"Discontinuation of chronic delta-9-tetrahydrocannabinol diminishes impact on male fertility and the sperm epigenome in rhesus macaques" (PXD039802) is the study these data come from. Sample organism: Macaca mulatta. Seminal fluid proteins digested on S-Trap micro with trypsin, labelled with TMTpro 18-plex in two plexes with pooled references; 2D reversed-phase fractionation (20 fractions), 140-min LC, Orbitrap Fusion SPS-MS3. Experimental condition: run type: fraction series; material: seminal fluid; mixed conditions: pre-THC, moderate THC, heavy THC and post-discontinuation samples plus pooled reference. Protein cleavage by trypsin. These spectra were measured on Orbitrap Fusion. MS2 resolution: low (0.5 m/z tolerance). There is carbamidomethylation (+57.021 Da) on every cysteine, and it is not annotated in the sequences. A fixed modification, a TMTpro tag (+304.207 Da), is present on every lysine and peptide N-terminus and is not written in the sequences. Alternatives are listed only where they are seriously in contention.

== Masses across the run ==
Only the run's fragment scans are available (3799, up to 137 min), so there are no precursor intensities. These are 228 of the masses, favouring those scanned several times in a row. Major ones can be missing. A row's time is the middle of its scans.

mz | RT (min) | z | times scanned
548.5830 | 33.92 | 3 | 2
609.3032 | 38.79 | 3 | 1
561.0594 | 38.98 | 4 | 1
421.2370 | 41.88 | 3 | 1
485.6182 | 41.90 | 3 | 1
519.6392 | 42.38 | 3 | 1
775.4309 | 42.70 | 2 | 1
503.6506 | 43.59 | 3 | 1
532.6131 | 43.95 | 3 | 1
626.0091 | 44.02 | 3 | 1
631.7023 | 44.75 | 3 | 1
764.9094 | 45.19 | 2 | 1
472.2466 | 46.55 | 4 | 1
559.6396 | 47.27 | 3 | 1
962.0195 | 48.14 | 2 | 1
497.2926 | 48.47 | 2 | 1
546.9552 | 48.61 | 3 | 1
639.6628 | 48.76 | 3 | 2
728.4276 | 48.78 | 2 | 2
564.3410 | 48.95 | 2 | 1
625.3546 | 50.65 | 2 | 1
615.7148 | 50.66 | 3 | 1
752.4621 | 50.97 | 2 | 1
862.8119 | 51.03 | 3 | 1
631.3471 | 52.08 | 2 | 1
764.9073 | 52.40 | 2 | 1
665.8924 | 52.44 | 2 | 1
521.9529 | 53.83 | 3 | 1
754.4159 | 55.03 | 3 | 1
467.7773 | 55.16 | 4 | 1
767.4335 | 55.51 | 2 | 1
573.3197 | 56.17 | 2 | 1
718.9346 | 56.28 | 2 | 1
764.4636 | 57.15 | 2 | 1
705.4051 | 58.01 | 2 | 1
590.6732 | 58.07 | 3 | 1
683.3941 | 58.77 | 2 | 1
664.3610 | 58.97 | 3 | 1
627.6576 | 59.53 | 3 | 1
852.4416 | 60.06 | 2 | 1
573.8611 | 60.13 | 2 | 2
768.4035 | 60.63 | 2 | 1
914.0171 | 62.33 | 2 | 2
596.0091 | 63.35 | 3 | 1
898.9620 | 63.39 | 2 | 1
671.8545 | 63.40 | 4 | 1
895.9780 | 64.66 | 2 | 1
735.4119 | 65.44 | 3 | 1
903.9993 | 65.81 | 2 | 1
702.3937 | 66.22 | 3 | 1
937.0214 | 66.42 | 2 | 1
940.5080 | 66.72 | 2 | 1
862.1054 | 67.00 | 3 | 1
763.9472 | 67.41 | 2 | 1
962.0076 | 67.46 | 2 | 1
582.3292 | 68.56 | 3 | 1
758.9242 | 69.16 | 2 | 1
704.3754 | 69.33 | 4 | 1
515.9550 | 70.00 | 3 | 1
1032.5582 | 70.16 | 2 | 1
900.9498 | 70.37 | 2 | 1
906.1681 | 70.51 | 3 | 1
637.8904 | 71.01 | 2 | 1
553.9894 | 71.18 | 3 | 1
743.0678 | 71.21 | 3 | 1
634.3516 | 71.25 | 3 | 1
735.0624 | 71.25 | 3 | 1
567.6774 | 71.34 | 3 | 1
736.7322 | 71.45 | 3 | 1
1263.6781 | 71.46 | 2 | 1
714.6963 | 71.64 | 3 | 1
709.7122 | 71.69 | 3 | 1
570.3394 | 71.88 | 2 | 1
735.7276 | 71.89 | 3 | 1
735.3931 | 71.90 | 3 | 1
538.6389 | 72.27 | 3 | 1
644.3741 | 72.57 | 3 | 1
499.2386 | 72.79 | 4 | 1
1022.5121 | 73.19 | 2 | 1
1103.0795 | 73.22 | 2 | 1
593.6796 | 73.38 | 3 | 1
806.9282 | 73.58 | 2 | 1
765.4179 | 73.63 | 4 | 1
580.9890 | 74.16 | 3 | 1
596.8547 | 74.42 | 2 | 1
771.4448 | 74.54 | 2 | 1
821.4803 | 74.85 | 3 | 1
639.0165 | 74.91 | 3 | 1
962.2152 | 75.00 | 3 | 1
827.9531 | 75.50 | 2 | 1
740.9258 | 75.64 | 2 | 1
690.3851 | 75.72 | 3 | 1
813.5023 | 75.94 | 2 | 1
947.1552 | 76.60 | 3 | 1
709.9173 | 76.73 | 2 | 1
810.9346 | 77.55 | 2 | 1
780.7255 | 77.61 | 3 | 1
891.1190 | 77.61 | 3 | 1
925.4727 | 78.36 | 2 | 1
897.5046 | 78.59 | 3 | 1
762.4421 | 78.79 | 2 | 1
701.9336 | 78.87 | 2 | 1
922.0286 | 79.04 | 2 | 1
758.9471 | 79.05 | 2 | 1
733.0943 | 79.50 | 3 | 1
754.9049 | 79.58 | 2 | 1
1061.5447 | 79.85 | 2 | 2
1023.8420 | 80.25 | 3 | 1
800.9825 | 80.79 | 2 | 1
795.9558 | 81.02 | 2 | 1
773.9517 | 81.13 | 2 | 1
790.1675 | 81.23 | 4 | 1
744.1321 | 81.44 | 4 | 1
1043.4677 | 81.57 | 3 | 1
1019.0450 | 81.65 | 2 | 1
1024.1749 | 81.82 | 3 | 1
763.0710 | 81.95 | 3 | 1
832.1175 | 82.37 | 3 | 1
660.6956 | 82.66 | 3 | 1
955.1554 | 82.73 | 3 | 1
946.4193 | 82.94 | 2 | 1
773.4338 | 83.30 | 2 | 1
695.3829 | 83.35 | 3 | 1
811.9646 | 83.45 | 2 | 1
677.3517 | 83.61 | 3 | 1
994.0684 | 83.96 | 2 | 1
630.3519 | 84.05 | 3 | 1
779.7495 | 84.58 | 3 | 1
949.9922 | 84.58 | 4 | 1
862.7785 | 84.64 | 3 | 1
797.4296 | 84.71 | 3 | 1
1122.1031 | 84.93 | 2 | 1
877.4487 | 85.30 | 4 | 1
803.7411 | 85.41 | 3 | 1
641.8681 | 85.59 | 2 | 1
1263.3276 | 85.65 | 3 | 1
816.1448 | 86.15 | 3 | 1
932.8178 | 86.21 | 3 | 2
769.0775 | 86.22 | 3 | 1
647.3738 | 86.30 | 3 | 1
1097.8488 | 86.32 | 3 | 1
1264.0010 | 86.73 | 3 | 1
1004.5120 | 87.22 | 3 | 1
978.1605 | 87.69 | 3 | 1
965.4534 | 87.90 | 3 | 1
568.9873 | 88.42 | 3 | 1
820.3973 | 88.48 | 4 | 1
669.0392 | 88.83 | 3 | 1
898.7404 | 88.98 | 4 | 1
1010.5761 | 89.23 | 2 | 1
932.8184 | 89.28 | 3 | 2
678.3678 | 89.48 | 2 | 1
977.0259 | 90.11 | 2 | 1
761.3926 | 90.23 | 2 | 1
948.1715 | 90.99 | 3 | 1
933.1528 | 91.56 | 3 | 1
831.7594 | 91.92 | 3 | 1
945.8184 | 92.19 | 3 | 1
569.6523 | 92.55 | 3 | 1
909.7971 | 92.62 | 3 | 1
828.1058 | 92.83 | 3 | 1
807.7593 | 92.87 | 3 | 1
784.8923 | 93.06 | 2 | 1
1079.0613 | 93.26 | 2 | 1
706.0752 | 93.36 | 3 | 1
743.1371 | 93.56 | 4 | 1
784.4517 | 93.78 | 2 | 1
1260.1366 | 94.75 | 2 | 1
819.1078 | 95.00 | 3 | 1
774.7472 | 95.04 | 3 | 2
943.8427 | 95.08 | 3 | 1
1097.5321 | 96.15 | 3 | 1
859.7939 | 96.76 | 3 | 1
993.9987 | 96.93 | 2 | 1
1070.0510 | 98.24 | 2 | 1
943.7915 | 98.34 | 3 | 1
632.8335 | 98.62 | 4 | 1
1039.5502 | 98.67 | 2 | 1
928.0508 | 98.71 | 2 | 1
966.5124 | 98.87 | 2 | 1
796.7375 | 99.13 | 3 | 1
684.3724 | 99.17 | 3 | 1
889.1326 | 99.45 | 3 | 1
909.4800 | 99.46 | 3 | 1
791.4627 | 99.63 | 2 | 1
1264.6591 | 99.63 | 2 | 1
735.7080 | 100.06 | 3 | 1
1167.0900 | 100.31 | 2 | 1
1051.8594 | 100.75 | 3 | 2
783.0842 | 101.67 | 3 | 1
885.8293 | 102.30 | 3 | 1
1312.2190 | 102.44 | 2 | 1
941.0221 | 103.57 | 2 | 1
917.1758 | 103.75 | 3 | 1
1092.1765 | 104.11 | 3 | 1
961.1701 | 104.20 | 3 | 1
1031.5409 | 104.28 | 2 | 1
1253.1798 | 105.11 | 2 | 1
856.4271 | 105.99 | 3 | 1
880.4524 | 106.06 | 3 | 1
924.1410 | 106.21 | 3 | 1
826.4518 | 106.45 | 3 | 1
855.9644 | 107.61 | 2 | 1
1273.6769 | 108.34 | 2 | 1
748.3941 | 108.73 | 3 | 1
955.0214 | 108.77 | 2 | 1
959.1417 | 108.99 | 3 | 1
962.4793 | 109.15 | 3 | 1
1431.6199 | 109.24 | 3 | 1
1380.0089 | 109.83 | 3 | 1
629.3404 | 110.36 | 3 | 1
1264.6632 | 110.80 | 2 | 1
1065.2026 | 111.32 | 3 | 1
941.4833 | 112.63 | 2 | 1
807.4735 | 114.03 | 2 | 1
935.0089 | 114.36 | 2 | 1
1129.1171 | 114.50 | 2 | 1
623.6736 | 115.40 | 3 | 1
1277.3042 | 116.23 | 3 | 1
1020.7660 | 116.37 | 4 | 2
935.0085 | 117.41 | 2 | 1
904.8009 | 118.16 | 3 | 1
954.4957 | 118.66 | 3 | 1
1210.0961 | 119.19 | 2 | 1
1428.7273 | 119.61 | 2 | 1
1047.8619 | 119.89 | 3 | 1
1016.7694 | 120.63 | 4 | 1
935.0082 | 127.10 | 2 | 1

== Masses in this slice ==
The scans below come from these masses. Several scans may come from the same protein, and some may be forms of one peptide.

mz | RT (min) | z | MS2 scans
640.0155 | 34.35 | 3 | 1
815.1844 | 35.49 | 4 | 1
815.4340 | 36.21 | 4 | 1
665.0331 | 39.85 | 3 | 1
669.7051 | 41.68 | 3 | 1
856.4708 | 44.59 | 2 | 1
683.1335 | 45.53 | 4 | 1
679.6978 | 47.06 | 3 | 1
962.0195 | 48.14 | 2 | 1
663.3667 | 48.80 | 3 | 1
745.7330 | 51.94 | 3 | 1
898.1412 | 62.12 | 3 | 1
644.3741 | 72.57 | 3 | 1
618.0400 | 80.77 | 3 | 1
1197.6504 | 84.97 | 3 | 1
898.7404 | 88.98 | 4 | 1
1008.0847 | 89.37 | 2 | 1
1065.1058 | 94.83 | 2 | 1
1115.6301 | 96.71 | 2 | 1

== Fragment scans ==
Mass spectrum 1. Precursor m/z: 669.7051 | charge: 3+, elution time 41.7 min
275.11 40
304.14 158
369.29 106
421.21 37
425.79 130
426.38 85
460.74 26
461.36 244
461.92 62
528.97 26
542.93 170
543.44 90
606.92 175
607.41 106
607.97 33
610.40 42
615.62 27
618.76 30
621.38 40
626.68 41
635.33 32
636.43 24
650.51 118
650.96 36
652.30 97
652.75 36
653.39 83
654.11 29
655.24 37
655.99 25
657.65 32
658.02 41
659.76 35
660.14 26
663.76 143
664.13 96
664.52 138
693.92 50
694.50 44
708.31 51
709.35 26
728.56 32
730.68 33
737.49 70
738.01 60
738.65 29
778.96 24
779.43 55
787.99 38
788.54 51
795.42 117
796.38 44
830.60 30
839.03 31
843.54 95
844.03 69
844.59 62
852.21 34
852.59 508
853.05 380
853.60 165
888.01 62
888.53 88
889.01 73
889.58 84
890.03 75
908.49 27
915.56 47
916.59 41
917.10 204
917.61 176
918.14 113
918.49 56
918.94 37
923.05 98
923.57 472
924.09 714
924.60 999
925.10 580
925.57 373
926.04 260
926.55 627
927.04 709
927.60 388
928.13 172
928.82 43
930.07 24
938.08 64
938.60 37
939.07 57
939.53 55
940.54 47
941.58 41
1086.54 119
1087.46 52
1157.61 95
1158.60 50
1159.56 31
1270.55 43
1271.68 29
Fragment assignments:
| m/z | ion |
|---|---|
| 304.14 | y2 +ER |
| 621.38 | y5 +STE |
| 708.31 | y6 +S |
| 795.42 | y7 +S |
| 923.57 | y8 +Q |
| 1086.54 | y9 +Y |
| 1157.61 | y10 +A |
| 1270.55 | y11 +I |
| 369.29 | b1^2+ +K |
| 425.79 | b2^2+ +I |
| 461.36 | b3^2+ +A |
| 542.93 | b4^2+ +Y |
| 606.92 | b5^2+ +Q |
| 650.51 | b6^2+ +S |
| 852.59 | b10^2+ |
| 917.10 | b11^2+ +E |
| 843.54 | b10-H2O^2+ |
| 663.76 | precursor-H2O^3+ |
| 709.35 | y6 isotope |
| 796.38 | y7 isotope |
| 1087.46 | y9 isotope |
| 1158.60 | y10 isotope |
| 1271.68 | y11 isotope |
Possible identities:
1) KIAYQSSSTEER (confidence 99%)

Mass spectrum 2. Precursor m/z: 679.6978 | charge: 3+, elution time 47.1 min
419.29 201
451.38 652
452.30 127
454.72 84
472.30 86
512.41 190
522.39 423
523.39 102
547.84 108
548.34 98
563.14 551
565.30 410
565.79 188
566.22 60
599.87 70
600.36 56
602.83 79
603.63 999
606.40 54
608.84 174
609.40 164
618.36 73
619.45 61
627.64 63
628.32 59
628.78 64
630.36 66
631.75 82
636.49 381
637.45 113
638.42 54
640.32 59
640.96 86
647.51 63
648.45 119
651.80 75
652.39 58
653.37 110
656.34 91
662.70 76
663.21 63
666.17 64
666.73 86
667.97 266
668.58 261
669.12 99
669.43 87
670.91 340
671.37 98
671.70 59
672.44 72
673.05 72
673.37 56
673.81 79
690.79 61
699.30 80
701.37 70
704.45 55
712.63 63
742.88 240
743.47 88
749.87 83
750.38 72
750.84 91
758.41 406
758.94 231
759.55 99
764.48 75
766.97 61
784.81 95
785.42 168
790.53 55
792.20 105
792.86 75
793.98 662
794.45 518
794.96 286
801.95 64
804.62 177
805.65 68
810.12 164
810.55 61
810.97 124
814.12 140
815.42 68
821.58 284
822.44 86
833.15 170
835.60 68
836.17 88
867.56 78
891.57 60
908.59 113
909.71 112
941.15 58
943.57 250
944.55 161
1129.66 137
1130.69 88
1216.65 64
Fragment assignments:
| m/z | ion |
|---|---|
| 451.38 | y1 +K |
| 522.39 | y2 +A |
| 636.49 | y3 +N |
| 764.48 | y4 +Q |
| 821.58 | y5 +G |
| 908.59 | y6 +S |
| 454.72 | y6^2+ |
| 547.84 | y7^2+ +W |
| 704.45 | y10^2+ +QGQ |
| 810.12 | y12^2+ +PN |
| 419.29 | b1 +N |
| 630.36 | b3 +PN |
| 815.42 | b5 +QG |
| 943.57 | b6 +Q |
| 472.30 | b6^2+ |
| 1129.66 | b7 +W |
| 565.30 | b7^2+ |
| 1216.65 | b8 +S |
| 608.84 | b8^2+ |
| 701.37 | b10^2+ +GQ |
| 793.98 | b12^2+ +NA |
| 891.57 | y6-NH3 |
| 758.41 | b4 or b11^2+ |
| 452.30 | y1 isotope |
| 523.39 | y2 isotope |
| 822.44 | y5 isotope |
| 944.55 | b6 isotope |
| 1130.69 | b7 isotope |
Possible identities:
1) NPNQGQWSGQNAK (confidence 99%)

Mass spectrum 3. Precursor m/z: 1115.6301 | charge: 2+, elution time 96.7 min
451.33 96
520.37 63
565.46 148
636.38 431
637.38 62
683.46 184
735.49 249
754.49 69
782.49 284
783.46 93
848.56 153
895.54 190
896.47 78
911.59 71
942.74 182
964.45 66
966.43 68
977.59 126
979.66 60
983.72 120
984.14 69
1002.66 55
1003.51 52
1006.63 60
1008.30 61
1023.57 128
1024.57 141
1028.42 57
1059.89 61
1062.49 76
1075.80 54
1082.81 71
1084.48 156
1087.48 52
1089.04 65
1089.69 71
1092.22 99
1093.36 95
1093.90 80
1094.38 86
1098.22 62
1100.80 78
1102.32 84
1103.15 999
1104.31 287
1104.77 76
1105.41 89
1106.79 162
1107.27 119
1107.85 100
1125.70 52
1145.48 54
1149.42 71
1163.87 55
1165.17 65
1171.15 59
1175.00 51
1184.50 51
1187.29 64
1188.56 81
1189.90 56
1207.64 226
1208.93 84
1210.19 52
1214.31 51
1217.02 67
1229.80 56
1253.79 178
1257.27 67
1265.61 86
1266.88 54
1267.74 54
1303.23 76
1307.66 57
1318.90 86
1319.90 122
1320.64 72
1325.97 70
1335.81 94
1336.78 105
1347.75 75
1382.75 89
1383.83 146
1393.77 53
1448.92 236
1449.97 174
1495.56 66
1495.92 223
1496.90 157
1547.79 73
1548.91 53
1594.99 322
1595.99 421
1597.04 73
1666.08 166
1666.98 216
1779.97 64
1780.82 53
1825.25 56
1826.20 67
Fragment assignments:
| m/z | ion |
|---|---|
| 451.33 | y1 +K |
| 565.46 | y2 +N |
| 636.38 | y3 +A |
| 735.49 | y4 +V |
| 848.56 | y5 +L |
| 977.59 | y6 +E |
| 1207.64 | y8 +TE |
| 1335.81 | y9 +Q |
| 1448.92 | y10 +L |
| 1825.25 | y13 +NYV |
| 520.37 | b2 +TN |
| 683.46 | b3 +Y |
| 782.49 | b4 +V |
| 895.54 | b5 +L |
| 1023.57 | b6 +Q |
| 1253.79 | b8 +TE |
| 1382.75 | b9 +E |
| 1495.92 | b10 +L |
| 1594.99 | b11 +V |
| 1666.08 | b12 +A |
| 1779.97 | b13 +N |
| 1089.69 | y7-NH3 |
| 1189.90 | y8-H2O |
| 1318.90 | y9-NH3 |
| 1006.63 | b6-NH3 |
| 754.49 | a4 |
| 637.38 | y3 isotope |
| 783.46 | b4 isotope |
| 896.47 | b5 isotope |
| 1449.97 | y10 isotope |
| 1496.90 | b10 isotope |
| 1780.82 | b13 isotope |
| 1826.20 | y13 isotope |
Possible identities:
1) TNYVLQTEELVANK (confidence 99%)

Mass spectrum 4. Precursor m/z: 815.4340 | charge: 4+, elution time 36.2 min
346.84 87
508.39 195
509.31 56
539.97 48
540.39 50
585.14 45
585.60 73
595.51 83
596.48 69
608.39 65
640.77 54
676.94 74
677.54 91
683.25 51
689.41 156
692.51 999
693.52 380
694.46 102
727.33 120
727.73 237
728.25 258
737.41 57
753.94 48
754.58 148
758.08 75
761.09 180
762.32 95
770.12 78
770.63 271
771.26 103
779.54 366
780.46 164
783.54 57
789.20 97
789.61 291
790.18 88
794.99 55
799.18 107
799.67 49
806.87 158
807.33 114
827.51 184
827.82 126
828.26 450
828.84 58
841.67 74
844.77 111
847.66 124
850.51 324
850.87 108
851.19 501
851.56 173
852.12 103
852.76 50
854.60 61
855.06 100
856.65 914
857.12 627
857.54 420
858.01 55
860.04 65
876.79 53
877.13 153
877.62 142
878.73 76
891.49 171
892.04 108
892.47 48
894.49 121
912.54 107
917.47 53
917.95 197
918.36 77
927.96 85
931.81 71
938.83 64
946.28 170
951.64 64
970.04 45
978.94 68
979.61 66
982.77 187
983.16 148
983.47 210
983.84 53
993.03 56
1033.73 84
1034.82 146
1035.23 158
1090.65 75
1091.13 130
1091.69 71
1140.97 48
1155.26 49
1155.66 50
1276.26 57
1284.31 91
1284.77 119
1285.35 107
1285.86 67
Fragment assignments:
| m/z | ion |
|---|---|
| 508.39 | y2 +GK |
| 595.51 | y3 +S |
| 692.51 | y4 +P |
| 346.84 | y4^2+ |
| 779.54 | y5 +S |
| 894.49 | y6 +N[Deamidated] |
| 753.94 | y12^2+ |
| 979.61 | b4 |
| 539.97 | b5^2+ +V |
| 608.39 | b6^2+ +H |
| 676.94 | b7^2+ +H |
| 877.13 | b11^2+ |
| 689.41 | b14^3+ +PSQ |
| 1090.65 | b15^2+ +D |
| 1284.31 | b19^2+ |
| 856.65 | b19^3+ |
| 727.73 | b15^3+ or y18^3+ |
| 509.31 | y2 isotope |
| 693.52 | y4 isotope |
| 780.46 | y5 isotope |
Possible identities:
1) KGGQVHHGTQNPSQDQGN[Deamidated]SPSGK (confidence 90%)

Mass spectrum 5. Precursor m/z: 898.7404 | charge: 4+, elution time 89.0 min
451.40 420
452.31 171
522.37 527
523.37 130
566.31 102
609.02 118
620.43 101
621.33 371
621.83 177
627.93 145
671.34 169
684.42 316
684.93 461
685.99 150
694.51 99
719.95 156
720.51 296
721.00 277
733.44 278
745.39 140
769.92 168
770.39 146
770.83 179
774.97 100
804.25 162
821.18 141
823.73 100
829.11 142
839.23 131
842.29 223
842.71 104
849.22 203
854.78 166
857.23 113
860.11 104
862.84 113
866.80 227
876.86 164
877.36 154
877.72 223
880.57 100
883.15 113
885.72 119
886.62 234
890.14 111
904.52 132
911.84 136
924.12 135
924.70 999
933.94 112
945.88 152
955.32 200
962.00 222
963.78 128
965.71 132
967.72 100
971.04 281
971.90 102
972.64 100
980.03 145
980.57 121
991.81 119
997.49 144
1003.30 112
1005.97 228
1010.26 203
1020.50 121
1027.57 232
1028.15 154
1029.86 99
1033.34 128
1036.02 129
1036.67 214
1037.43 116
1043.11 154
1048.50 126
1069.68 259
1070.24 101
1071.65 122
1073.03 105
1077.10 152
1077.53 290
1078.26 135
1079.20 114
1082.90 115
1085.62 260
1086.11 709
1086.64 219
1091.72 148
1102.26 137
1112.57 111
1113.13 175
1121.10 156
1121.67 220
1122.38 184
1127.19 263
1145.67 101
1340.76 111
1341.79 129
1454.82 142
Fragment assignments:
| m/z | ion |
|---|---|
| 451.40 | y1 +K |
| 566.31 | y2 +N[Deamidated] |
| 694.51 | y3 +Q |
| 684.93 | y6^2+ +NKQ |
| 1070.24 | y13^2+ |
| 621.33 | b9^2+ |
| 1340.76 | b10 +V |
| 971.04 | b15^2+ |
| 1027.57 | b16^2+ +L |
| 1077.10 | b17^2+ +V |
| 1112.57 | b18^2+ +A |
| 452.31 | y1 isotope |
Possible identities:
1) TQGGSQTNYVLQTEELVANKQQN[Deamidated]K (confidence 80%)

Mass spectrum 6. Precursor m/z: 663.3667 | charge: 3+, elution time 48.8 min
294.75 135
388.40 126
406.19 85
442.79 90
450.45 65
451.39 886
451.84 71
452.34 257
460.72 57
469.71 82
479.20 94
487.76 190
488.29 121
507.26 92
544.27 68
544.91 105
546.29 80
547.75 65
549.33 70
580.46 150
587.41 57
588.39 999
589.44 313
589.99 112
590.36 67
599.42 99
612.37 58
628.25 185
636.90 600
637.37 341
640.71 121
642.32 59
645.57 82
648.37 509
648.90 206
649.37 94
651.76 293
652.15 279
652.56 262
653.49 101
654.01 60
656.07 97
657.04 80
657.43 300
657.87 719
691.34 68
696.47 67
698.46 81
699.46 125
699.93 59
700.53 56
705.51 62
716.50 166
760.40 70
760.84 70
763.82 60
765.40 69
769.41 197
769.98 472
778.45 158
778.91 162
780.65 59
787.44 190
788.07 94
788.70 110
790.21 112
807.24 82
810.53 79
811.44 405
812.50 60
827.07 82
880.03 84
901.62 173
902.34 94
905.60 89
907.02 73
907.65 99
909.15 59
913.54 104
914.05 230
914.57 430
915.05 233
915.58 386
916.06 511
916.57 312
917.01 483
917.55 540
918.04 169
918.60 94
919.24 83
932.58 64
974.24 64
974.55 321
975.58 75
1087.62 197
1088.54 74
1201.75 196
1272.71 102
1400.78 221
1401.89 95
Fragment assignments:
| m/z | ion |
|---|---|
| 451.39 | y1 +K |
| 588.39 | y2 +H |
| 294.75 | y2^2+ |
| 716.50 | y3 +Q |
| 787.44 | y4 +A |
| 901.62 | y5 +N |
| 648.37 | b3 +SQQ |
| 811.44 | b4 +Y |
| 974.55 | b5 +Y |
| 487.76 | b5^2+ |
| 1087.62 | b6 +L |
| 544.27 | b6^2+ |
| 1201.75 | b7 +N |
| 1272.71 | b8 +A |
| 636.90 | b8^2+ |
| 1400.78 | b9 +Q |
| 698.46 | y3-H2O |
| 699.46 | y3-NH3 |
| 760.40 | b10-H2O^2+ |
| 769.41 | b10^2+ or y4-H2O |
| 657.43 | precursor-H2O^3+ |
| 812.50 | b4 isotope |
| 975.58 | b5 isotope |
| 1088.54 | b6 isotope |
| 1401.89 | b9 isotope |
Possible identities:
1) SQQYYLNAQHK (confidence 99%)

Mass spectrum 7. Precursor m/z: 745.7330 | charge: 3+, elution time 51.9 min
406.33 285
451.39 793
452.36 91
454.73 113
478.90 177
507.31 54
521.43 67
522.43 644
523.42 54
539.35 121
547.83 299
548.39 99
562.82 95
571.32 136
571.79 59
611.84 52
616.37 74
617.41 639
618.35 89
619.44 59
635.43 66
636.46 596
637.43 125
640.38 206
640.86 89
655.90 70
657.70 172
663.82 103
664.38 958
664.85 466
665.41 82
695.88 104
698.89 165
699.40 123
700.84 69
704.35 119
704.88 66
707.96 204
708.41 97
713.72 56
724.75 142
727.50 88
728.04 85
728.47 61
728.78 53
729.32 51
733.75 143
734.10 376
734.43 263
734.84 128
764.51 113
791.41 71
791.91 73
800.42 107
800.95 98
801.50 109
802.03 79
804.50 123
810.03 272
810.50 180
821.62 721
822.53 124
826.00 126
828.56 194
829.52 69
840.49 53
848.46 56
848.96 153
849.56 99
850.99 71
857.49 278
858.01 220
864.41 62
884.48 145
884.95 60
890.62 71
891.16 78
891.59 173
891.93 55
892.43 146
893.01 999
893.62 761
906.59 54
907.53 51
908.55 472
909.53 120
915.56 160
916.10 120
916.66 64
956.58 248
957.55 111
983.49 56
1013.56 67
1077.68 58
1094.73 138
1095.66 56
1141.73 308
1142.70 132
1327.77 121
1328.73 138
Compared with scan 2, the neutral mass is about 198.11 Da heavier. Shared peaks include that scan's y2, y3, y4, y5, y6, y7^2+, y10^2+ and y12^2+. Moved by the same mass, divided by the ion's charge: scan 2's b1 to 617.41 (b3 here), b3 to 828.56 (b5 here), b5 to 1013.56 (b7 here), b6 to 1141.73 (b8 here), b6^2+ to 571.32 (b8^2+ here).
Fragment assignments:
| m/z | ion |
|---|---|
| 451.39 | y1 +K |
| 522.43 | y2 +A |
| 636.46 | y3 +N |
| 764.51 | y4 +Q |
| 821.62 | y5 +G |
| 908.55 | y6 +S |
| 1094.73 | y7 +W |
| 547.83 | y7^2+ |
| 611.84 | y8^2+ +Q |
| 640.38 | y9^2+ +G |
| 704.35 | y10^2+ +Q |
| 810.03 | y12^2+ +PN |
| 915.56 | y14^2+ +PN |
| 406.33 | b1 +T |
| 617.41 | b3 +PN |
| 828.56 | b5 +PN |
| 956.58 | b6 +Q |
| 1013.56 | b7 +G |
| 507.31 | b7^2+ |
| 1141.73 | b8 +Q |
| 571.32 | b8^2+ |
| 1327.77 | b9 +W |
| 664.38 | b9^2+ |
| 707.96 | b10^2+ +S |
| 800.42 | b12^2+ +GQ |
| 857.49 | b13^2+ +N |
| 893.01 | b14^2+ +A |
| 804.50 | y5-NH3 |
| 890.62 | y6-H2O |
| 891.59 | y6-NH3 |
| 698.89 | b10-H2O^2+ |
| 727.50 | b11-H2O^2+ |
| 791.41 | b12-H2O^2+ |
| 848.46 | b13-H2O^2+ |
| 452.36 | y1 isotope |
| 523.42 | y2 isotope |
| 618.35 | b3 isotope |
| 637.43 | y3 isotope |
| 822.53 | y5 isotope |
| 829.52 | b5 isotope |
| 909.53 | y6 isotope |
| 957.55 | b6 isotope |
| 1095.66 | y7 isotope |
| 1142.70 | b8 isotope |
Possible identities:
1) TPNPNQGQWSGQNAK (confidence 99%)

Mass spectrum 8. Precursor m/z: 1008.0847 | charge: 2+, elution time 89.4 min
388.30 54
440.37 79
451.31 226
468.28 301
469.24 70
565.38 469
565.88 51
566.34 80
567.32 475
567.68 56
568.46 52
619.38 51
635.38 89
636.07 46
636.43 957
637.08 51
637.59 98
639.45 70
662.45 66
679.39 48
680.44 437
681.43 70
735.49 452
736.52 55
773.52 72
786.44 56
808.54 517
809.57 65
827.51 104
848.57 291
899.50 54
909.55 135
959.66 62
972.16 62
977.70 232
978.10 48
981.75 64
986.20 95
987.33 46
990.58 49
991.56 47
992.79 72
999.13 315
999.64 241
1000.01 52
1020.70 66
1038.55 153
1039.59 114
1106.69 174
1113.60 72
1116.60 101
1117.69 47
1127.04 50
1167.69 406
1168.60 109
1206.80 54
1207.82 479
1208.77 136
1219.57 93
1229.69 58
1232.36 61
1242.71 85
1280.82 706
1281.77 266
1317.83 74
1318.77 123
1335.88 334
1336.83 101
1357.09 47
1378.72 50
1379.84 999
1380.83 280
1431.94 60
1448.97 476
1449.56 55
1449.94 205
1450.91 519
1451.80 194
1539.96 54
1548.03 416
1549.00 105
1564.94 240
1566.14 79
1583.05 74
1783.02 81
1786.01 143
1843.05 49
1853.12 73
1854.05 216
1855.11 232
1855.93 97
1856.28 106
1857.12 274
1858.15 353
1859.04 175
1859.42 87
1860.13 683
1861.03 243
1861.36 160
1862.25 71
Against scan 3, this peptide measures about 215.09 Da lighter. Shared peaks include scan 3's y2, y3, y4, y5, y6, y8, y9 and y10. Shifted by that mass: that scan's b3 to 468.28 (b1 here), b4 to 567.32 (b2 here), b5 to 680.44 (b3 here), b6 to 808.54 (b4 here), b8 to 1038.55 (b6 here).
Fragment assignments:
| m/z | ion |
|---|---|
| 451.31 | y1 +K |
| 565.38 | y2 +N |
| 636.43 | y3 +A |
| 735.49 | y4 +V |
| 848.57 | y5 +L |
| 977.70 | y6 +E |
| 1106.69 | y7 +E |
| 1207.82 | y8 +T |
| 1335.88 | y9 +Q |
| 1448.97 | y10 +L |
| 1548.03 | y11 +V |
| 468.28 | b1 +Y |
| 567.32 | b2 +V |
| 680.44 | b3 +L |
| 808.54 | b4 +Q |
| 909.55 | b5 +T |
| 1038.55 | b6 +E |
| 1167.69 | b7 +E |
| 1280.82 | b8 +L |
| 1379.84 | b9 +V |
| 1450.91 | b10 +A |
| 1564.94 | b11 +N |
| 619.38 | y3-NH3 |
| 959.66 | y6-H2O |
| 1317.83 | y9-H2O |
| 1318.77 | y9-NH3 |
| 1431.94 | y10-NH3 |
| 662.45 | b3-H2O |
| 1020.70 | b6-H2O |
| 440.37 | a1 |
| 999.13 | precursor-H2O^2+ |
| 469.24 | b1 isotope |
| 681.43 | b3 isotope |
| 736.52 | y4 isotope |
| 809.57 | b4 isotope |
| 1039.59 | b6 isotope |
| 1168.60 | b7 isotope |
| 1208.77 | y8 isotope |
| 1281.77 | b8 isotope |
| 1336.83 | y9 isotope |
| 1380.83 | b9 isotope |
| 1451.80 | b10 isotope |
| 1549.00 | y11 isotope |
Possible identities:
1) YVLQTEELVANK (confidence 99%)

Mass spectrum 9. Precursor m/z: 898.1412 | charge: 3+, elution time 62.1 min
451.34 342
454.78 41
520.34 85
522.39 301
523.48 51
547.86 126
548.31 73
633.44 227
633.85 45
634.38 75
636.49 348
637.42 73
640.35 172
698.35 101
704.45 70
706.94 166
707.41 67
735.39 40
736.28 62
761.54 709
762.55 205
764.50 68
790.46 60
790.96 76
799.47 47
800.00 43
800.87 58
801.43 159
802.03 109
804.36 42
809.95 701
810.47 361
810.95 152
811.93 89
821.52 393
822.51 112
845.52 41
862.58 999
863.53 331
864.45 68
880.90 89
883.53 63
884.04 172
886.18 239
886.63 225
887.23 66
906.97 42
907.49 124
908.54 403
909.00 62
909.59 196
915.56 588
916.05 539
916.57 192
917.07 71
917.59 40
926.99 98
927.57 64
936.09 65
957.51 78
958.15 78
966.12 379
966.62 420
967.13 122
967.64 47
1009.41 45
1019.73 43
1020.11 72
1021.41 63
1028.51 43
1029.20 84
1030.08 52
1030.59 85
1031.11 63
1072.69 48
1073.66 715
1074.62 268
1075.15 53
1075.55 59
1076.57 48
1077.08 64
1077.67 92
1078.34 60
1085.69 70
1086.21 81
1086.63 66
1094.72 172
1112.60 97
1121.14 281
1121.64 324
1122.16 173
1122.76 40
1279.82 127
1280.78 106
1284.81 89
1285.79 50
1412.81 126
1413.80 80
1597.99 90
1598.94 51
Fragment assignments:
| m/z | ion |
|---|---|
| 451.34 | y1 +K |
| 522.39 | y2 +A |
| 636.49 | y3 +N |
| 764.50 | y4 +Q |
| 821.52 | y5 +G |
| 908.54 | y6 +S |
| 454.78 | y6^2+ |
| 1094.72 | y7 +W |
| 547.86 | y7^2+ |
| 1279.82 | y9 +GQ |
| 640.35 | y9^2+ |
| 704.45 | y10^2+ +Q |
| 809.95 | y12^2+ +PN |
| 915.56 | y14^2+ +PN |
| 966.12 | y15^2+ +T |
| 520.34 | b2 +SQ |
| 633.44 | b3 +I |
| 862.58 | b5 +QT |
| 1073.66 | b7 +PN |
| 1284.81 | b9 +PN |
| 1412.81 | b10 +Q |
| 706.94 | b10^2+ |
| 735.39 | b11^2+ +G |
| 1597.99 | b12 +Q |
| 799.47 | b12^2+ |
| 936.09 | b14^2+ +WS |
| 1028.51 | b16^2+ +GQ |
| 1085.69 | b17^2+ +N |
| 1121.14 | b18^2+ +A |
| 845.52 | b5-NH3 |
| 633.85 | b9-H2O^2+ |
| 790.46 | b12-H2O^2+ |
| 883.53 | b13-H2O^2+ |
| 926.99 | b14-H2O^2+ |
| 761.54 | y11^2+ or b4 |
| 1077.67 | y17-H2O^2+ or y7-NH3 |
| 523.48 | y2 isotope |
| 637.42 | y3 isotope |
| 822.51 | y5 isotope |
| 863.53 | b5 isotope |
| 1074.62 | b7 isotope |
| 1280.78 | y9 isotope |
| 1285.79 | b9 isotope |
| 1413.80 | b10 isotope |
| 1598.94 | b12 isotope |
Possible identities:
1) SQIQTPNPNQGQWSGQNAK as its M+1 isotope (confidence 90%)

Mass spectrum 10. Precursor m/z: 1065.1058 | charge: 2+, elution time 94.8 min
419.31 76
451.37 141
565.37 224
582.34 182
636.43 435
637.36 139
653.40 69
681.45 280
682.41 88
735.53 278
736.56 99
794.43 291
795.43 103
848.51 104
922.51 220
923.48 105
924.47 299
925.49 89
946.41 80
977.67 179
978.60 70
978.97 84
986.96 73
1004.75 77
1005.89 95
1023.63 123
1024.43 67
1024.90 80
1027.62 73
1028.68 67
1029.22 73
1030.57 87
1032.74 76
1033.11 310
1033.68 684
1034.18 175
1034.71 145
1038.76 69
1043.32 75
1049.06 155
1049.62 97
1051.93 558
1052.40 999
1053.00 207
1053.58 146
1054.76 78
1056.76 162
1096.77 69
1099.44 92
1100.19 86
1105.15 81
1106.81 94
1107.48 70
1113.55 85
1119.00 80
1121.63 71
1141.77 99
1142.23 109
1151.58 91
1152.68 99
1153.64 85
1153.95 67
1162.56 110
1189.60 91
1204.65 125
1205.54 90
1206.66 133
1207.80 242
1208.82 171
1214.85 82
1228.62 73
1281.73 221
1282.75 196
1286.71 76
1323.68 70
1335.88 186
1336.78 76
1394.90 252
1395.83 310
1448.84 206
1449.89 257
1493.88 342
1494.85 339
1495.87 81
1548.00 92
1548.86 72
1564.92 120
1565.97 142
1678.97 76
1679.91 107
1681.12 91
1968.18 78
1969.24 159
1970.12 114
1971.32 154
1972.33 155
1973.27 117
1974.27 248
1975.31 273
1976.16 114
Relative to scan 3, this peptide measures about 101.05 Da lighter. Recurring here: that scan's y1, y3, y4, y5, y6, y8, y9 and y10. Shifted by that mass: that scan's b2 to 419.31 (b1 here), b3 to 582.34 (b2 here), b4 to 681.45 (b3 here), b5 to 794.43 (b4 here), b6 to 922.51 (b5 here).
Fragment assignments:
| m/z | ion |
|---|---|
| 451.37 | y1 +K |
| 636.43 | y3 +AN |
| 735.53 | y4 +V |
| 848.51 | y5 +L |
| 977.67 | y6 +E |
| 1106.81 | y7 +E |
| 1207.80 | y8 +T |
| 1335.88 | y9 +Q |
| 1448.84 | y10 +L |
| 1548.00 | y11 +V |
| 419.31 | b1 +N |
| 582.34 | b2 +Y |
| 681.45 | b3 +V |
| 794.43 | b4 +L |
| 922.51 | b5 +Q |
| 1023.63 | b6 +T |
| 1152.68 | b7 +E |
| 1281.73 | b8 +E |
| 1394.90 | b9 +L |
| 1493.88 | b10 +V |
| 1564.92 | b11 +A |
| 1678.97 | b12 +N |
| 653.40 | a3 |
| 565.37 | y2 or b2-NH3 |
| 637.36 | y3 isotope |
| 682.41 | b3 isotope |
| 736.56 | y4 isotope |
| 795.43 | b4 isotope |
| 923.48 | b5 isotope |
| 978.60 | y6 isotope |
| 1024.43 | b6 isotope |
| 1153.64 | b7 isotope |
| 1208.82 | y8 isotope |
| 1282.75 | b8 isotope |
| 1336.78 | y9 isotope |
| 1494.85 | b10 isotope |
| 1548.86 | y11 isotope |
| 1565.97 | b11 isotope |
Possible identities:
1) NYVLQTEELVANK (confidence 99%)

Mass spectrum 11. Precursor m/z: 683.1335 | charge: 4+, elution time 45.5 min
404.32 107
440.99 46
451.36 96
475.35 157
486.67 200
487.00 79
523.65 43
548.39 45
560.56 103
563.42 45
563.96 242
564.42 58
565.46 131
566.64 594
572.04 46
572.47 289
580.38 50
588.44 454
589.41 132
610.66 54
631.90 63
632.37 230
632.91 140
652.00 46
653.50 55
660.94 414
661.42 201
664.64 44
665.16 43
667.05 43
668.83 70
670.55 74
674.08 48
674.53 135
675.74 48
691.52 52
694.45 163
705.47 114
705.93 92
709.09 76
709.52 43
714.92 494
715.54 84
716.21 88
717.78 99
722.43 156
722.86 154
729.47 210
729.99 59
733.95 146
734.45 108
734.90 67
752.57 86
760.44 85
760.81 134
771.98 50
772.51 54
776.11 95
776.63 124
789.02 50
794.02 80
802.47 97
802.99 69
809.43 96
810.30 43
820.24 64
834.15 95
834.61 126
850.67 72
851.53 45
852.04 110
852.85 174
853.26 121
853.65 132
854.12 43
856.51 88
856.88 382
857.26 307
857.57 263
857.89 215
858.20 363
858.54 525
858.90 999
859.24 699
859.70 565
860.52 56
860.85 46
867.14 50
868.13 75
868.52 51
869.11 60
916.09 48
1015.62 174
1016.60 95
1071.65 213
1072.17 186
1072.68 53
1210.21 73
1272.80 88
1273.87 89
Fragment assignments:
| m/z | ion |
|---|---|
| 451.36 | y1 +K |
| 565.46 | y2 +N |
| 694.45 | y3 +E |
| 660.94 | y6^2+ +GHK |
| 729.47 | y7^2+ +H |
| 858.20 | y9^2+ +QE |
| 1071.65 | y13^2+ |
| 714.92 | y13^3+ |
| 404.32 | b1 +V |
| 475.35 | b2 +A |
| 588.44 | b3 +I |
| 772.51 | b5 +PS |
| 1015.62 | b7 +QD |
| 1272.80 | b9 +QE |
| 705.47 | b10^2+ +H |
| 733.95 | b11^2+ +G |
| 802.47 | b12^2+ +H |
| 548.39 | y2-NH3 |
| 572.47 | b8^2+ or y9^3+ |
| 589.41 | b3 isotope |
| 1016.60 | b7 isotope |
Possible identities:
1) VAIPSQDQEHGHKENK (confidence 99%)

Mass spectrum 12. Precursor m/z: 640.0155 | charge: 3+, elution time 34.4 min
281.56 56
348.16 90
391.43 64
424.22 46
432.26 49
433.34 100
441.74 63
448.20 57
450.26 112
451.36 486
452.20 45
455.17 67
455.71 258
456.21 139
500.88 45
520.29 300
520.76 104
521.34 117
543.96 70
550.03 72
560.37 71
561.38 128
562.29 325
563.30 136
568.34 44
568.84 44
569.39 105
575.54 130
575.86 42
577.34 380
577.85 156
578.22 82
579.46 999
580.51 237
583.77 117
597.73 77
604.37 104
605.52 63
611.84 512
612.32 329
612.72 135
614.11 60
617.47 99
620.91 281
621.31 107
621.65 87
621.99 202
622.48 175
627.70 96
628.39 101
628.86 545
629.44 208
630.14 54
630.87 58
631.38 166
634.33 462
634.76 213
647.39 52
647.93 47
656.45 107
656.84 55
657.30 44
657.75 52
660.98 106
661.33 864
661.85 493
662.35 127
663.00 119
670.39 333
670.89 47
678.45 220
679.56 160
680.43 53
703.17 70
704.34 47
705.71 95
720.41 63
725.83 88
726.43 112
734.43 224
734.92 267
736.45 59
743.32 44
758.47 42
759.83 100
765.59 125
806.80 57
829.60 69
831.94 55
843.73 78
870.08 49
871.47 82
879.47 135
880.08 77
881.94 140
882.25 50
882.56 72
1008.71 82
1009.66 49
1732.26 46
Fragment assignments:
| m/z | ion |
|---|---|
| 451.36 | y1 +K |
| 579.46 | y2 +Q |
| 678.45 | y3 +V |
| 765.59 | y4 +S |
| 879.47 | y5 +N |
| 1008.71 | y6 +E |
| 569.39 | y7^2+ +E |
| 743.32 | y10^2+ +PNH |
| 433.34 | b1 +Q |
| 391.43 | b4^2+ +PNH |
| 455.71 | b5^2+ +E |
| 520.29 | b6^2+ +E |
| 577.34 | b7^2+ +N |
| 620.91 | b8^2+ +S |
| 670.39 | b9^2+ +V |
| 561.38 | y2-H2O |
| 562.29 | y2-NH3 |
| 560.37 | y7-H2O^2+ |
| 628.86 | y8-H2O^2+ |
| 568.34 | b7-H2O^2+ |
| 611.84 | b8-H2O^2+ |
| 661.33 | b9-H2O^2+ or y3-NH3 |
| 725.83 | b10-NH3^2+ or b10-H2O^2+ |
| 734.43 | b10^2+ or y10-H2O^2+ |
| 634.33 | precursor-H2O^3+ |
| 452.20 | y1 isotope |
| 563.30 | y2-NH3 isotope |
| 580.51 | y2 isotope |
| 1009.66 | y6 isotope |
Possible identities:
1) QPNHEENSVQK (confidence 99%)

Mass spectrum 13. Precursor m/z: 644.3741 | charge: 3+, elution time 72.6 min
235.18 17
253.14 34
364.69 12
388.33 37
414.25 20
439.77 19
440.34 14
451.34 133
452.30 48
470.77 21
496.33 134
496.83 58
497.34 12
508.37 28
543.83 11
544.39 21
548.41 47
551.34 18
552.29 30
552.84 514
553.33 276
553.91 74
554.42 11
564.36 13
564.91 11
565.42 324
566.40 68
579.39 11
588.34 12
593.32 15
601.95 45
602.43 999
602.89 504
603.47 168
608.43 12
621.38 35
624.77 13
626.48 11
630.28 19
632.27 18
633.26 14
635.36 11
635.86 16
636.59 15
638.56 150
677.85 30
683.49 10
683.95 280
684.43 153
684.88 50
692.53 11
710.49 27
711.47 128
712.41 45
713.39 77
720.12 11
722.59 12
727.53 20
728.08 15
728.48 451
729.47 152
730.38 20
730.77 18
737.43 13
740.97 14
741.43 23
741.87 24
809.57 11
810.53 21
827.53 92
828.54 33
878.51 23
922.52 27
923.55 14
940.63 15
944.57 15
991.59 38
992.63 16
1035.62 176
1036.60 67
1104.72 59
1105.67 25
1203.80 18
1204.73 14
Fragment assignments:
| m/z | ion |
|---|---|
| 451.34 | y1 +K |
| 565.42 | y2 +N |
| 728.48 | y3 +Y |
| 827.53 | y4 +V |
| 414.25 | y4^2+ |
| 470.77 | y5^2+ +L |
| 878.51 | b5 |
| 991.59 | b6 +L |
| 496.33 | b6^2+ |
| 1104.72 | b7 +L |
| 552.84 | b7^2+ |
| 602.43 | b8^2+ +V |
| 683.95 | b9^2+ +Y |
| 548.41 | y2-NH3 |
| 710.49 | y3-H2O |
| 711.47 | y3-NH3 |
| 810.53 | y4-NH3 |
| 638.56 | precursor-H2O^3+ |
| 452.30 | y1 isotope |
| 566.40 | y2 isotope |
| 712.41 | y3-NH3 isotope |
| 729.47 | y3 isotope |
| 828.54 | y4 isotope |
| 992.63 | b6 isotope |
| 1105.67 | b7 isotope |
Possible identities:
1) TTQNELLVYNK (confidence 99%)

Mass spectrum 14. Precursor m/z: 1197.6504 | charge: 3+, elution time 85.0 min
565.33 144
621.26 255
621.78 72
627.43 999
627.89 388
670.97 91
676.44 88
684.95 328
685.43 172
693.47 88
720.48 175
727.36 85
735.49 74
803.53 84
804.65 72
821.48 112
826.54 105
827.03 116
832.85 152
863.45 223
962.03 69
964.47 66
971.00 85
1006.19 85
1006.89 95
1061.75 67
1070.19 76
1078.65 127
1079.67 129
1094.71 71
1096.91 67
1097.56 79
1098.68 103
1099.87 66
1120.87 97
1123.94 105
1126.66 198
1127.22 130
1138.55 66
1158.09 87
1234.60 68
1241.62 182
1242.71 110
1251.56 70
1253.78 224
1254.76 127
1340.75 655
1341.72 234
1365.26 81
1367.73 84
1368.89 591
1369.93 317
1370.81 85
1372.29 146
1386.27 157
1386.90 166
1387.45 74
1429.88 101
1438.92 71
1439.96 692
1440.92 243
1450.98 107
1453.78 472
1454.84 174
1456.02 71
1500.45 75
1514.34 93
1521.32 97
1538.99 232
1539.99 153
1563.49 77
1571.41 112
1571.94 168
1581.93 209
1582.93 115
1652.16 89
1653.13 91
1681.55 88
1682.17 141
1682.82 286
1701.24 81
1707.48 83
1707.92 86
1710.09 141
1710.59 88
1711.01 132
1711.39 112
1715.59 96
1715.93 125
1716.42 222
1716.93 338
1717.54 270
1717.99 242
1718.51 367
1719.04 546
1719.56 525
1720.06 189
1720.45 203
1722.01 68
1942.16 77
Fragment assignments:
| m/z | ion |
|---|---|
| 565.33 | y2 +NK |
| 693.47 | y3 +Q |
| 821.48 | y4 +Q |
| 1253.78 | y5 +K |
| 627.43 | y5^2+ |
| 1367.73 | y6 +N |
| 1438.92 | y7 +A |
| 735.49 | b5 |
| 863.45 | b6 +Q |
| 964.47 | b7 +T |
| 1078.65 | b8 +N |
| 1241.62 | b9 +Y |
| 1340.75 | b10 +V |
| 1453.78 | b11 +L |
| 1581.93 | b12 +Q |
| 1682.82 | b13 +T |
| 971.00 | b15^2+ +EE |
| 676.44 | y3-NH3 |
| 962.03 | b15-H2O^2+ |
| 670.97 | y12^3+ or b10^2+ |
| 1242.71 | b9 isotope |
| 1254.76 | y5 isotope |
| 1341.72 | b10 isotope |
| 1454.84 | b11 isotope |
| 1582.93 | b12 isotope |
Possible identities:
1) TQGGSQTNYVLQTEELVANKQQNK (confidence 90%)

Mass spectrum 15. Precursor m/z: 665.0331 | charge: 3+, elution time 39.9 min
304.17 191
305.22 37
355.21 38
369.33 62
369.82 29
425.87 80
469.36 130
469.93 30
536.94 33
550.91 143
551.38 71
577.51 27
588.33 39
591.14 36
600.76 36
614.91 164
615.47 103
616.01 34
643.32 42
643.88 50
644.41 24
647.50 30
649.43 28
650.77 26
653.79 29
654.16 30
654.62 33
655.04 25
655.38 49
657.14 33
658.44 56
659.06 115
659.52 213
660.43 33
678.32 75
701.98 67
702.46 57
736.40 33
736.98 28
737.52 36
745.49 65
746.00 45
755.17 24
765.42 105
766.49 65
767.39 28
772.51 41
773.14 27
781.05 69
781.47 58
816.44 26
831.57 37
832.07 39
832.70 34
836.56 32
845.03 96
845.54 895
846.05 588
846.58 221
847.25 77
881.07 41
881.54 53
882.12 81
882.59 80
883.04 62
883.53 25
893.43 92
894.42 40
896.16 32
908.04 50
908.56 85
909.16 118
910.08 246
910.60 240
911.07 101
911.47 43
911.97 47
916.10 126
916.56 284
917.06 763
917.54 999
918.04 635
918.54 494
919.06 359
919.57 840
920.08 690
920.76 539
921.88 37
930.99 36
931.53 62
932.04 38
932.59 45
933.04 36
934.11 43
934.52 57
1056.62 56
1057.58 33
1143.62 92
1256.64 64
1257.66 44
Fragment assignments:
| m/z | ion |
|---|---|
| 304.17 | y2 +ER |
| 591.14 | y5 +SAE |
| 678.32 | y6 +S |
| 765.42 | y7 +S |
| 893.43 | y8 +Q |
| 1143.62 | y10 +SY |
| 1256.64 | y11 +I |
| 737.52 | b1 +K |
| 425.87 | b2^2+ +I |
| 469.36 | b3^2+ +S |
| 550.91 | b4^2+ +Y |
| 614.91 | b5^2+ +Q |
| 845.54 | b10^2+ |
| 910.08 | b11^2+ +E |
| 919.57 | b3-H2O |
| 766.49 | y7 isotope |
| 894.42 | y8 isotope |
| 1257.66 | y11 isotope |
Possible identities:
1) KISYQSSSAEER (confidence 99%)

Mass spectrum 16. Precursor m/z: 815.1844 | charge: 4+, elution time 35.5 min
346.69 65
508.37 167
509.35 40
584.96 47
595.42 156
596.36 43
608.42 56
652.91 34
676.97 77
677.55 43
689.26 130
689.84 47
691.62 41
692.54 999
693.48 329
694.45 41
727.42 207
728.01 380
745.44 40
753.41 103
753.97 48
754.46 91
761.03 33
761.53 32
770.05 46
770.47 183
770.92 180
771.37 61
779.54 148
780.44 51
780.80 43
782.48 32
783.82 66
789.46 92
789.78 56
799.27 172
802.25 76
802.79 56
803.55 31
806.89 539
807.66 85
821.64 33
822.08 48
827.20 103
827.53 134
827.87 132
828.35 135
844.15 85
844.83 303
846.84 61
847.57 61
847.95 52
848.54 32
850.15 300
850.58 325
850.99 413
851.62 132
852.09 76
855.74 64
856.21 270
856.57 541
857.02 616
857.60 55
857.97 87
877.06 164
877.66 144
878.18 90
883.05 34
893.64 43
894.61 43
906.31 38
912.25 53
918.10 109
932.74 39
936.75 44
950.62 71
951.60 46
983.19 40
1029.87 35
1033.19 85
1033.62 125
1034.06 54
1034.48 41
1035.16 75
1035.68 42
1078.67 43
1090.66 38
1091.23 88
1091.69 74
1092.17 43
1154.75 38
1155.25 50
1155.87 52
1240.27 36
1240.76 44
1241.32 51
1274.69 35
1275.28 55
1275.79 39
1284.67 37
Relative to scan 4, the neutral mass is about 1.00 Da lighter. The peaks in common include that scan's b11^2+, b14^3+, b19^3+, y2, y3, y4 and y5.
Fragment assignments:
| m/z | ion |
|---|---|
| 508.37 | y2 +GK |
| 595.42 | y3 +S |
| 692.54 | y4 +P |
| 779.54 | y5 +S |
| 893.64 | y6 +N |
| 950.62 | y7 +G |
| 753.41 | y12^2+ |
| 877.06 | b11^2+ |
| 1033.19 | b14^2+ +PSQ |
| 689.26 | b14^3+ |
| 1154.75 | b16^2+ +DQ |
| 770.47 | b16^3+ |
| 789.46 | b17^3+ +G |
| 1240.27 | b18^2+ +N |
| 827.53 | b18^3+ |
| 856.57 | b19^3+ +S |
| 761.53 | y5-H2O |
| 727.42 | y18^3+ or b15^3+ |
| 509.35 | y2 isotope |
| 596.36 | y3 isotope |
| 693.48 | y4 isotope |
| 780.44 | y5 isotope |
| 951.60 | y7 isotope |
Possible identities:
1) KGGQVHHGTQNPSQDQGNSPSGK (confidence 99%)

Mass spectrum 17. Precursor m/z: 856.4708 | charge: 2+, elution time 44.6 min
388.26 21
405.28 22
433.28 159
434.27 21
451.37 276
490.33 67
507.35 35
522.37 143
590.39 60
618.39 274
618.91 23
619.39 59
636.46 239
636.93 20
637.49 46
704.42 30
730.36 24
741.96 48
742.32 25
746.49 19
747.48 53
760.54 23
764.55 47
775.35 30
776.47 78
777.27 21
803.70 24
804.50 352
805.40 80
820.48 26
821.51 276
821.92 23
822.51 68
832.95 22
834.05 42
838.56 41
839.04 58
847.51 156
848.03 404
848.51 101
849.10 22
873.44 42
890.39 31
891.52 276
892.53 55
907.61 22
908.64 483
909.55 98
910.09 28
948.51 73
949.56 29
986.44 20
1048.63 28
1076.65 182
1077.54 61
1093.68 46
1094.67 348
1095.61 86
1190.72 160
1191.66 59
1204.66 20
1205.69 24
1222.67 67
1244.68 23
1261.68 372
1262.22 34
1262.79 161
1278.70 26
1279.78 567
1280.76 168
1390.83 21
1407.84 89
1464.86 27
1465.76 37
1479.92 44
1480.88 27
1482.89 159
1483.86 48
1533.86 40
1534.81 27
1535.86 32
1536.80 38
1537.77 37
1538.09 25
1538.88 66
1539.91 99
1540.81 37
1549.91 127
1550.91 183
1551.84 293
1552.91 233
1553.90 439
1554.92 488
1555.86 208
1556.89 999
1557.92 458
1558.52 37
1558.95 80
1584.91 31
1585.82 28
Against scan 2, the neutral mass is about 325.14 Da lighter. Shared peaks include scan 2's y1, y2, y3, y4, y5 and y6. Moved by the same mass: scan 2's b5 to 490.33 (b2 here), b6 to 618.39 (b3 here), b7 to 804.50 (b4 here), b8 to 891.52 (b5 here).
Fragment assignments:
| m/z | ion |
|---|---|
| 451.37 | y1 +K |
| 522.37 | y2 +A |
| 636.46 | y3 +N |
| 764.55 | y4 +Q |
| 821.51 | y5 +G |
| 908.64 | y6 +S |
| 1094.67 | y7 +W |
| 1222.67 | y8 +Q |
| 1279.78 | y9 +G |
| 433.28 | b1 +Q |
| 490.33 | b2 +G |
| 618.39 | b3 +Q |
| 804.50 | b4 +W |
| 891.52 | b5 +S |
| 948.51 | b6 +G |
| 1076.65 | b7 +Q |
| 1190.72 | b8 +N |
| 1261.68 | b9 +A |
| 746.49 | y4-H2O |
| 747.48 | y4-NH3 |
| 1204.66 | y8-H2O |
| 1205.69 | y8-NH3 |
| 873.44 | b5-H2O |
| 1244.68 | b9-NH3 |
| 405.28 | a1 |
| 590.39 | a3 |
| 776.47 | a4 |
| 1048.63 | a7 |
| 847.51 | precursor-H2O^2+ |
| 805.40 | b4 isotope |
| 892.53 | b5 isotope |
| 909.55 | y6 isotope |
| 949.56 | b6 isotope |
| 1095.61 | y7 isotope |
| 1191.66 | b8 isotope |
| 1280.76 | y9 isotope |
Possible identities:
1) QGQWSGQNAK (confidence 99%)

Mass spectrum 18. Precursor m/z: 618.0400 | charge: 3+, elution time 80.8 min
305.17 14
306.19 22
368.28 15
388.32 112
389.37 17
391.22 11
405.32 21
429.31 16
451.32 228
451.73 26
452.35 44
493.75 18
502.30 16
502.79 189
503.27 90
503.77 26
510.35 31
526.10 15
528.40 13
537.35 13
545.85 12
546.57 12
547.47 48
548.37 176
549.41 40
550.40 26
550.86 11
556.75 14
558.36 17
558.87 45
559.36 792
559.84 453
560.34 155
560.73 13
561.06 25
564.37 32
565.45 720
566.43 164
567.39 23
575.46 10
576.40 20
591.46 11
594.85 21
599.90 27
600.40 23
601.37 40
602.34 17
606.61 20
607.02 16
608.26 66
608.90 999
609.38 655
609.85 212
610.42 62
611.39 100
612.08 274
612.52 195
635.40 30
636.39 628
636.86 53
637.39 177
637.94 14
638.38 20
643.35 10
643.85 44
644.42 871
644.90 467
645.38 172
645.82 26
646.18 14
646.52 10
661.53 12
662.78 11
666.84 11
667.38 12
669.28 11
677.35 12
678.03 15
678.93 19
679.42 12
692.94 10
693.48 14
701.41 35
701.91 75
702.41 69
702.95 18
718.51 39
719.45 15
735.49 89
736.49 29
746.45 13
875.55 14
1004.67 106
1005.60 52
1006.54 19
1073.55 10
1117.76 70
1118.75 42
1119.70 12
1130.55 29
Relative to scan 8, this peptide measures about 163.06 Da lighter. Recurring here: that scan's y1, y2, y3 and y4. Moved by the same mass: that scan's b7 to 1004.67 (b6 here), b8 to 1117.76 (b7 here).
Fragment assignments:
| m/z | ion |
|---|---|
| 451.32 | y1 +K |
| 565.45 | y2 +N |
| 636.39 | y3 +A |
| 735.49 | y4 +V |
| 1004.67 | b6 |
| 502.79 | b6^2+ |
| 1117.76 | b7 +L |
| 559.36 | b7^2+ |
| 608.90 | b8^2+ +V |
| 644.42 | b9^2+ +A |
| 701.41 | b10^2+ +N |
| 547.47 | y2-H2O |
| 548.37 | y2-NH3 |
| 612.08 | precursor-H2O^3+ |
| 549.41 | y2-NH3 isotope |
| 566.43 | y2 isotope |
| 736.49 | y4 isotope |
| 1005.60 | b6 isotope |
| 1118.75 | b7 isotope |
Possible identities:
1) VLQTEELVANK (confidence 99%)

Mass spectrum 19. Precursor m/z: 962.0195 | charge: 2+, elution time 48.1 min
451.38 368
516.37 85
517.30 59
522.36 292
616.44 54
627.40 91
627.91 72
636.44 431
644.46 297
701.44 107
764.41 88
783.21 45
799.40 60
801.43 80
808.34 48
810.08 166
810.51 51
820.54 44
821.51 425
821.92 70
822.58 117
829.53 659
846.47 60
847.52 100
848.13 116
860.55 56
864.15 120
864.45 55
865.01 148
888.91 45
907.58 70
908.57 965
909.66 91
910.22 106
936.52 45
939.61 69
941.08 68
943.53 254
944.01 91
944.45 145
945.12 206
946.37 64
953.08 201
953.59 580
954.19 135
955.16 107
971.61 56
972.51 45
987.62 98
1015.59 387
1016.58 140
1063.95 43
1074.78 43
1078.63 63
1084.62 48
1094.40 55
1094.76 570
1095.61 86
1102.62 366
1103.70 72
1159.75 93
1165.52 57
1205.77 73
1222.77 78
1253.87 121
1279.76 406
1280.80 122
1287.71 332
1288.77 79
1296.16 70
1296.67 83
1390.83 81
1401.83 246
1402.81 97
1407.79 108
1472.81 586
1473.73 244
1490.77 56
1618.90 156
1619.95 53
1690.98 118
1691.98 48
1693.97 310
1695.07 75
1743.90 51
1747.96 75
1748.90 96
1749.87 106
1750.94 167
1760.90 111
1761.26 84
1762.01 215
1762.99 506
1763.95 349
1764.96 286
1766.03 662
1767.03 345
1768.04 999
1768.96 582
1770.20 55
Against scan 2, this peptide measures about 114.05 Da lighter. Shared peaks include that scan's y1, y2, y3, y4, y5 and y6. Shifted by that mass: that scan's b3 to 516.37 (b2 here), b5 to 701.44 (b4 here), b6 to 829.53 (b5 here), b7 to 1015.59 (b6 here), b8 to 1102.62 (b7 here).
Fragment assignments:
| m/z | ion |
|---|---|
| 451.38 | y1 +K |
| 522.36 | y2 +A |
| 636.44 | y3 +N |
| 764.41 | y4 +Q |
| 821.51 | y5 +G |
| 908.57 | y6 +S |
| 1094.76 | y7 +W |
| 1222.77 | y8 +Q |
| 1279.76 | y9 +G |
| 1407.79 | y10 +Q |
| 516.37 | b2 +PN |
| 644.46 | b3 +Q |
| 701.44 | b4 +G |
| 829.53 | b5 +Q |
| 1015.59 | b6 +W |
| 1102.62 | b7 +S |
| 1159.75 | b8 +G |
| 1287.71 | b9 +Q |
| 1401.83 | b10 +N |
| 1472.81 | b11 +A |
| 1205.77 | y8-NH3 |
| 1390.83 | y10-NH3 |
| 627.40 | b3-NH3 |
| 1084.62 | b7-H2O |
| 616.44 | a3 |
| 801.43 | a5 |
| 987.62 | a6 |
| 953.08 | precursor-H2O^2+ |
| 909.66 | y6 isotope |
| 1016.58 | b6 isotope |
| 1095.61 | y7 isotope |
| 1103.70 | b7 isotope |
| 1280.80 | y9 isotope |
| 1288.77 | b9 isotope |
| 1402.81 | b10 isotope |
| 1473.73 | b11 isotope |
Possible identities:
1) PNQGQWSGQNAK (confidence 99%)

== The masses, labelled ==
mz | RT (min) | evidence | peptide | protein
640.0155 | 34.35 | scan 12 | QPNHEENSVQK | SEMG2
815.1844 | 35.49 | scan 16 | KGGQVHHGTQNPSQDQGNSPSGK | SEMG2
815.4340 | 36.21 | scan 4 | KGGQVHHGTQNPSQDQGN[Deamidated]SPSGK | SEMG2
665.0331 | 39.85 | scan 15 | KISYQSSSAEER | SEMG2
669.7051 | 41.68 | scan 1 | KIAYQSSSTEER | SEMG2
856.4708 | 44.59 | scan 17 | QGQWSGQNAK | SEMG2
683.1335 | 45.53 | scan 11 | VAIPSQDQEHGHKENK | SEMG2
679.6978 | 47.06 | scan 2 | NPNQGQWSGQNAK | SEMG2
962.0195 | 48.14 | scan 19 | PNQGQWSGQNAK | SEMG2
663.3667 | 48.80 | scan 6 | SQQYYLNAQHK | SEMG2
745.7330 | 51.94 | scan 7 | TPNPNQGQWSGQNAK | SEMG2
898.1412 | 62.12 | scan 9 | SQIQTPNPNQGQWSGQNAK as its M+1 isotope | SEMG2
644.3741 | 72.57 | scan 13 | TTQNELLVYNK | SEMG2
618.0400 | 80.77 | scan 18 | VLQTEELVANK | SEMG2
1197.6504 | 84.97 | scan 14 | TQGGSQTNYVLQTEELVANKQQNK | SEMG2
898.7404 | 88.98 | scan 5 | TQGGSQTNYVLQTEELVANKQQN[Deamidated]K (uncertain) | SEMG2, if the peptide is right
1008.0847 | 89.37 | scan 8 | YVLQTEELVANK | SEMG2
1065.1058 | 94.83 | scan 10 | NYVLQTEELVANK | SEMG2
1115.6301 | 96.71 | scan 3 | TNYVLQTEELVANK | SEMG2

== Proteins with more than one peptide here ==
- Scans 1, 2, 3, 4, 6, 7, 8, 9, 10, 11, 12, 13, 14, 15, 16, 17, 18 and 19: 17 peptides of Semenogelin-2 (SEMG2, Q95196). These scans cover residues 82-92, 131-153, 186-209, 259-269, 301-311, 349-360, 514-529, 589-600 and 630-648 of its 706 residues. Scan 5 may belong here too.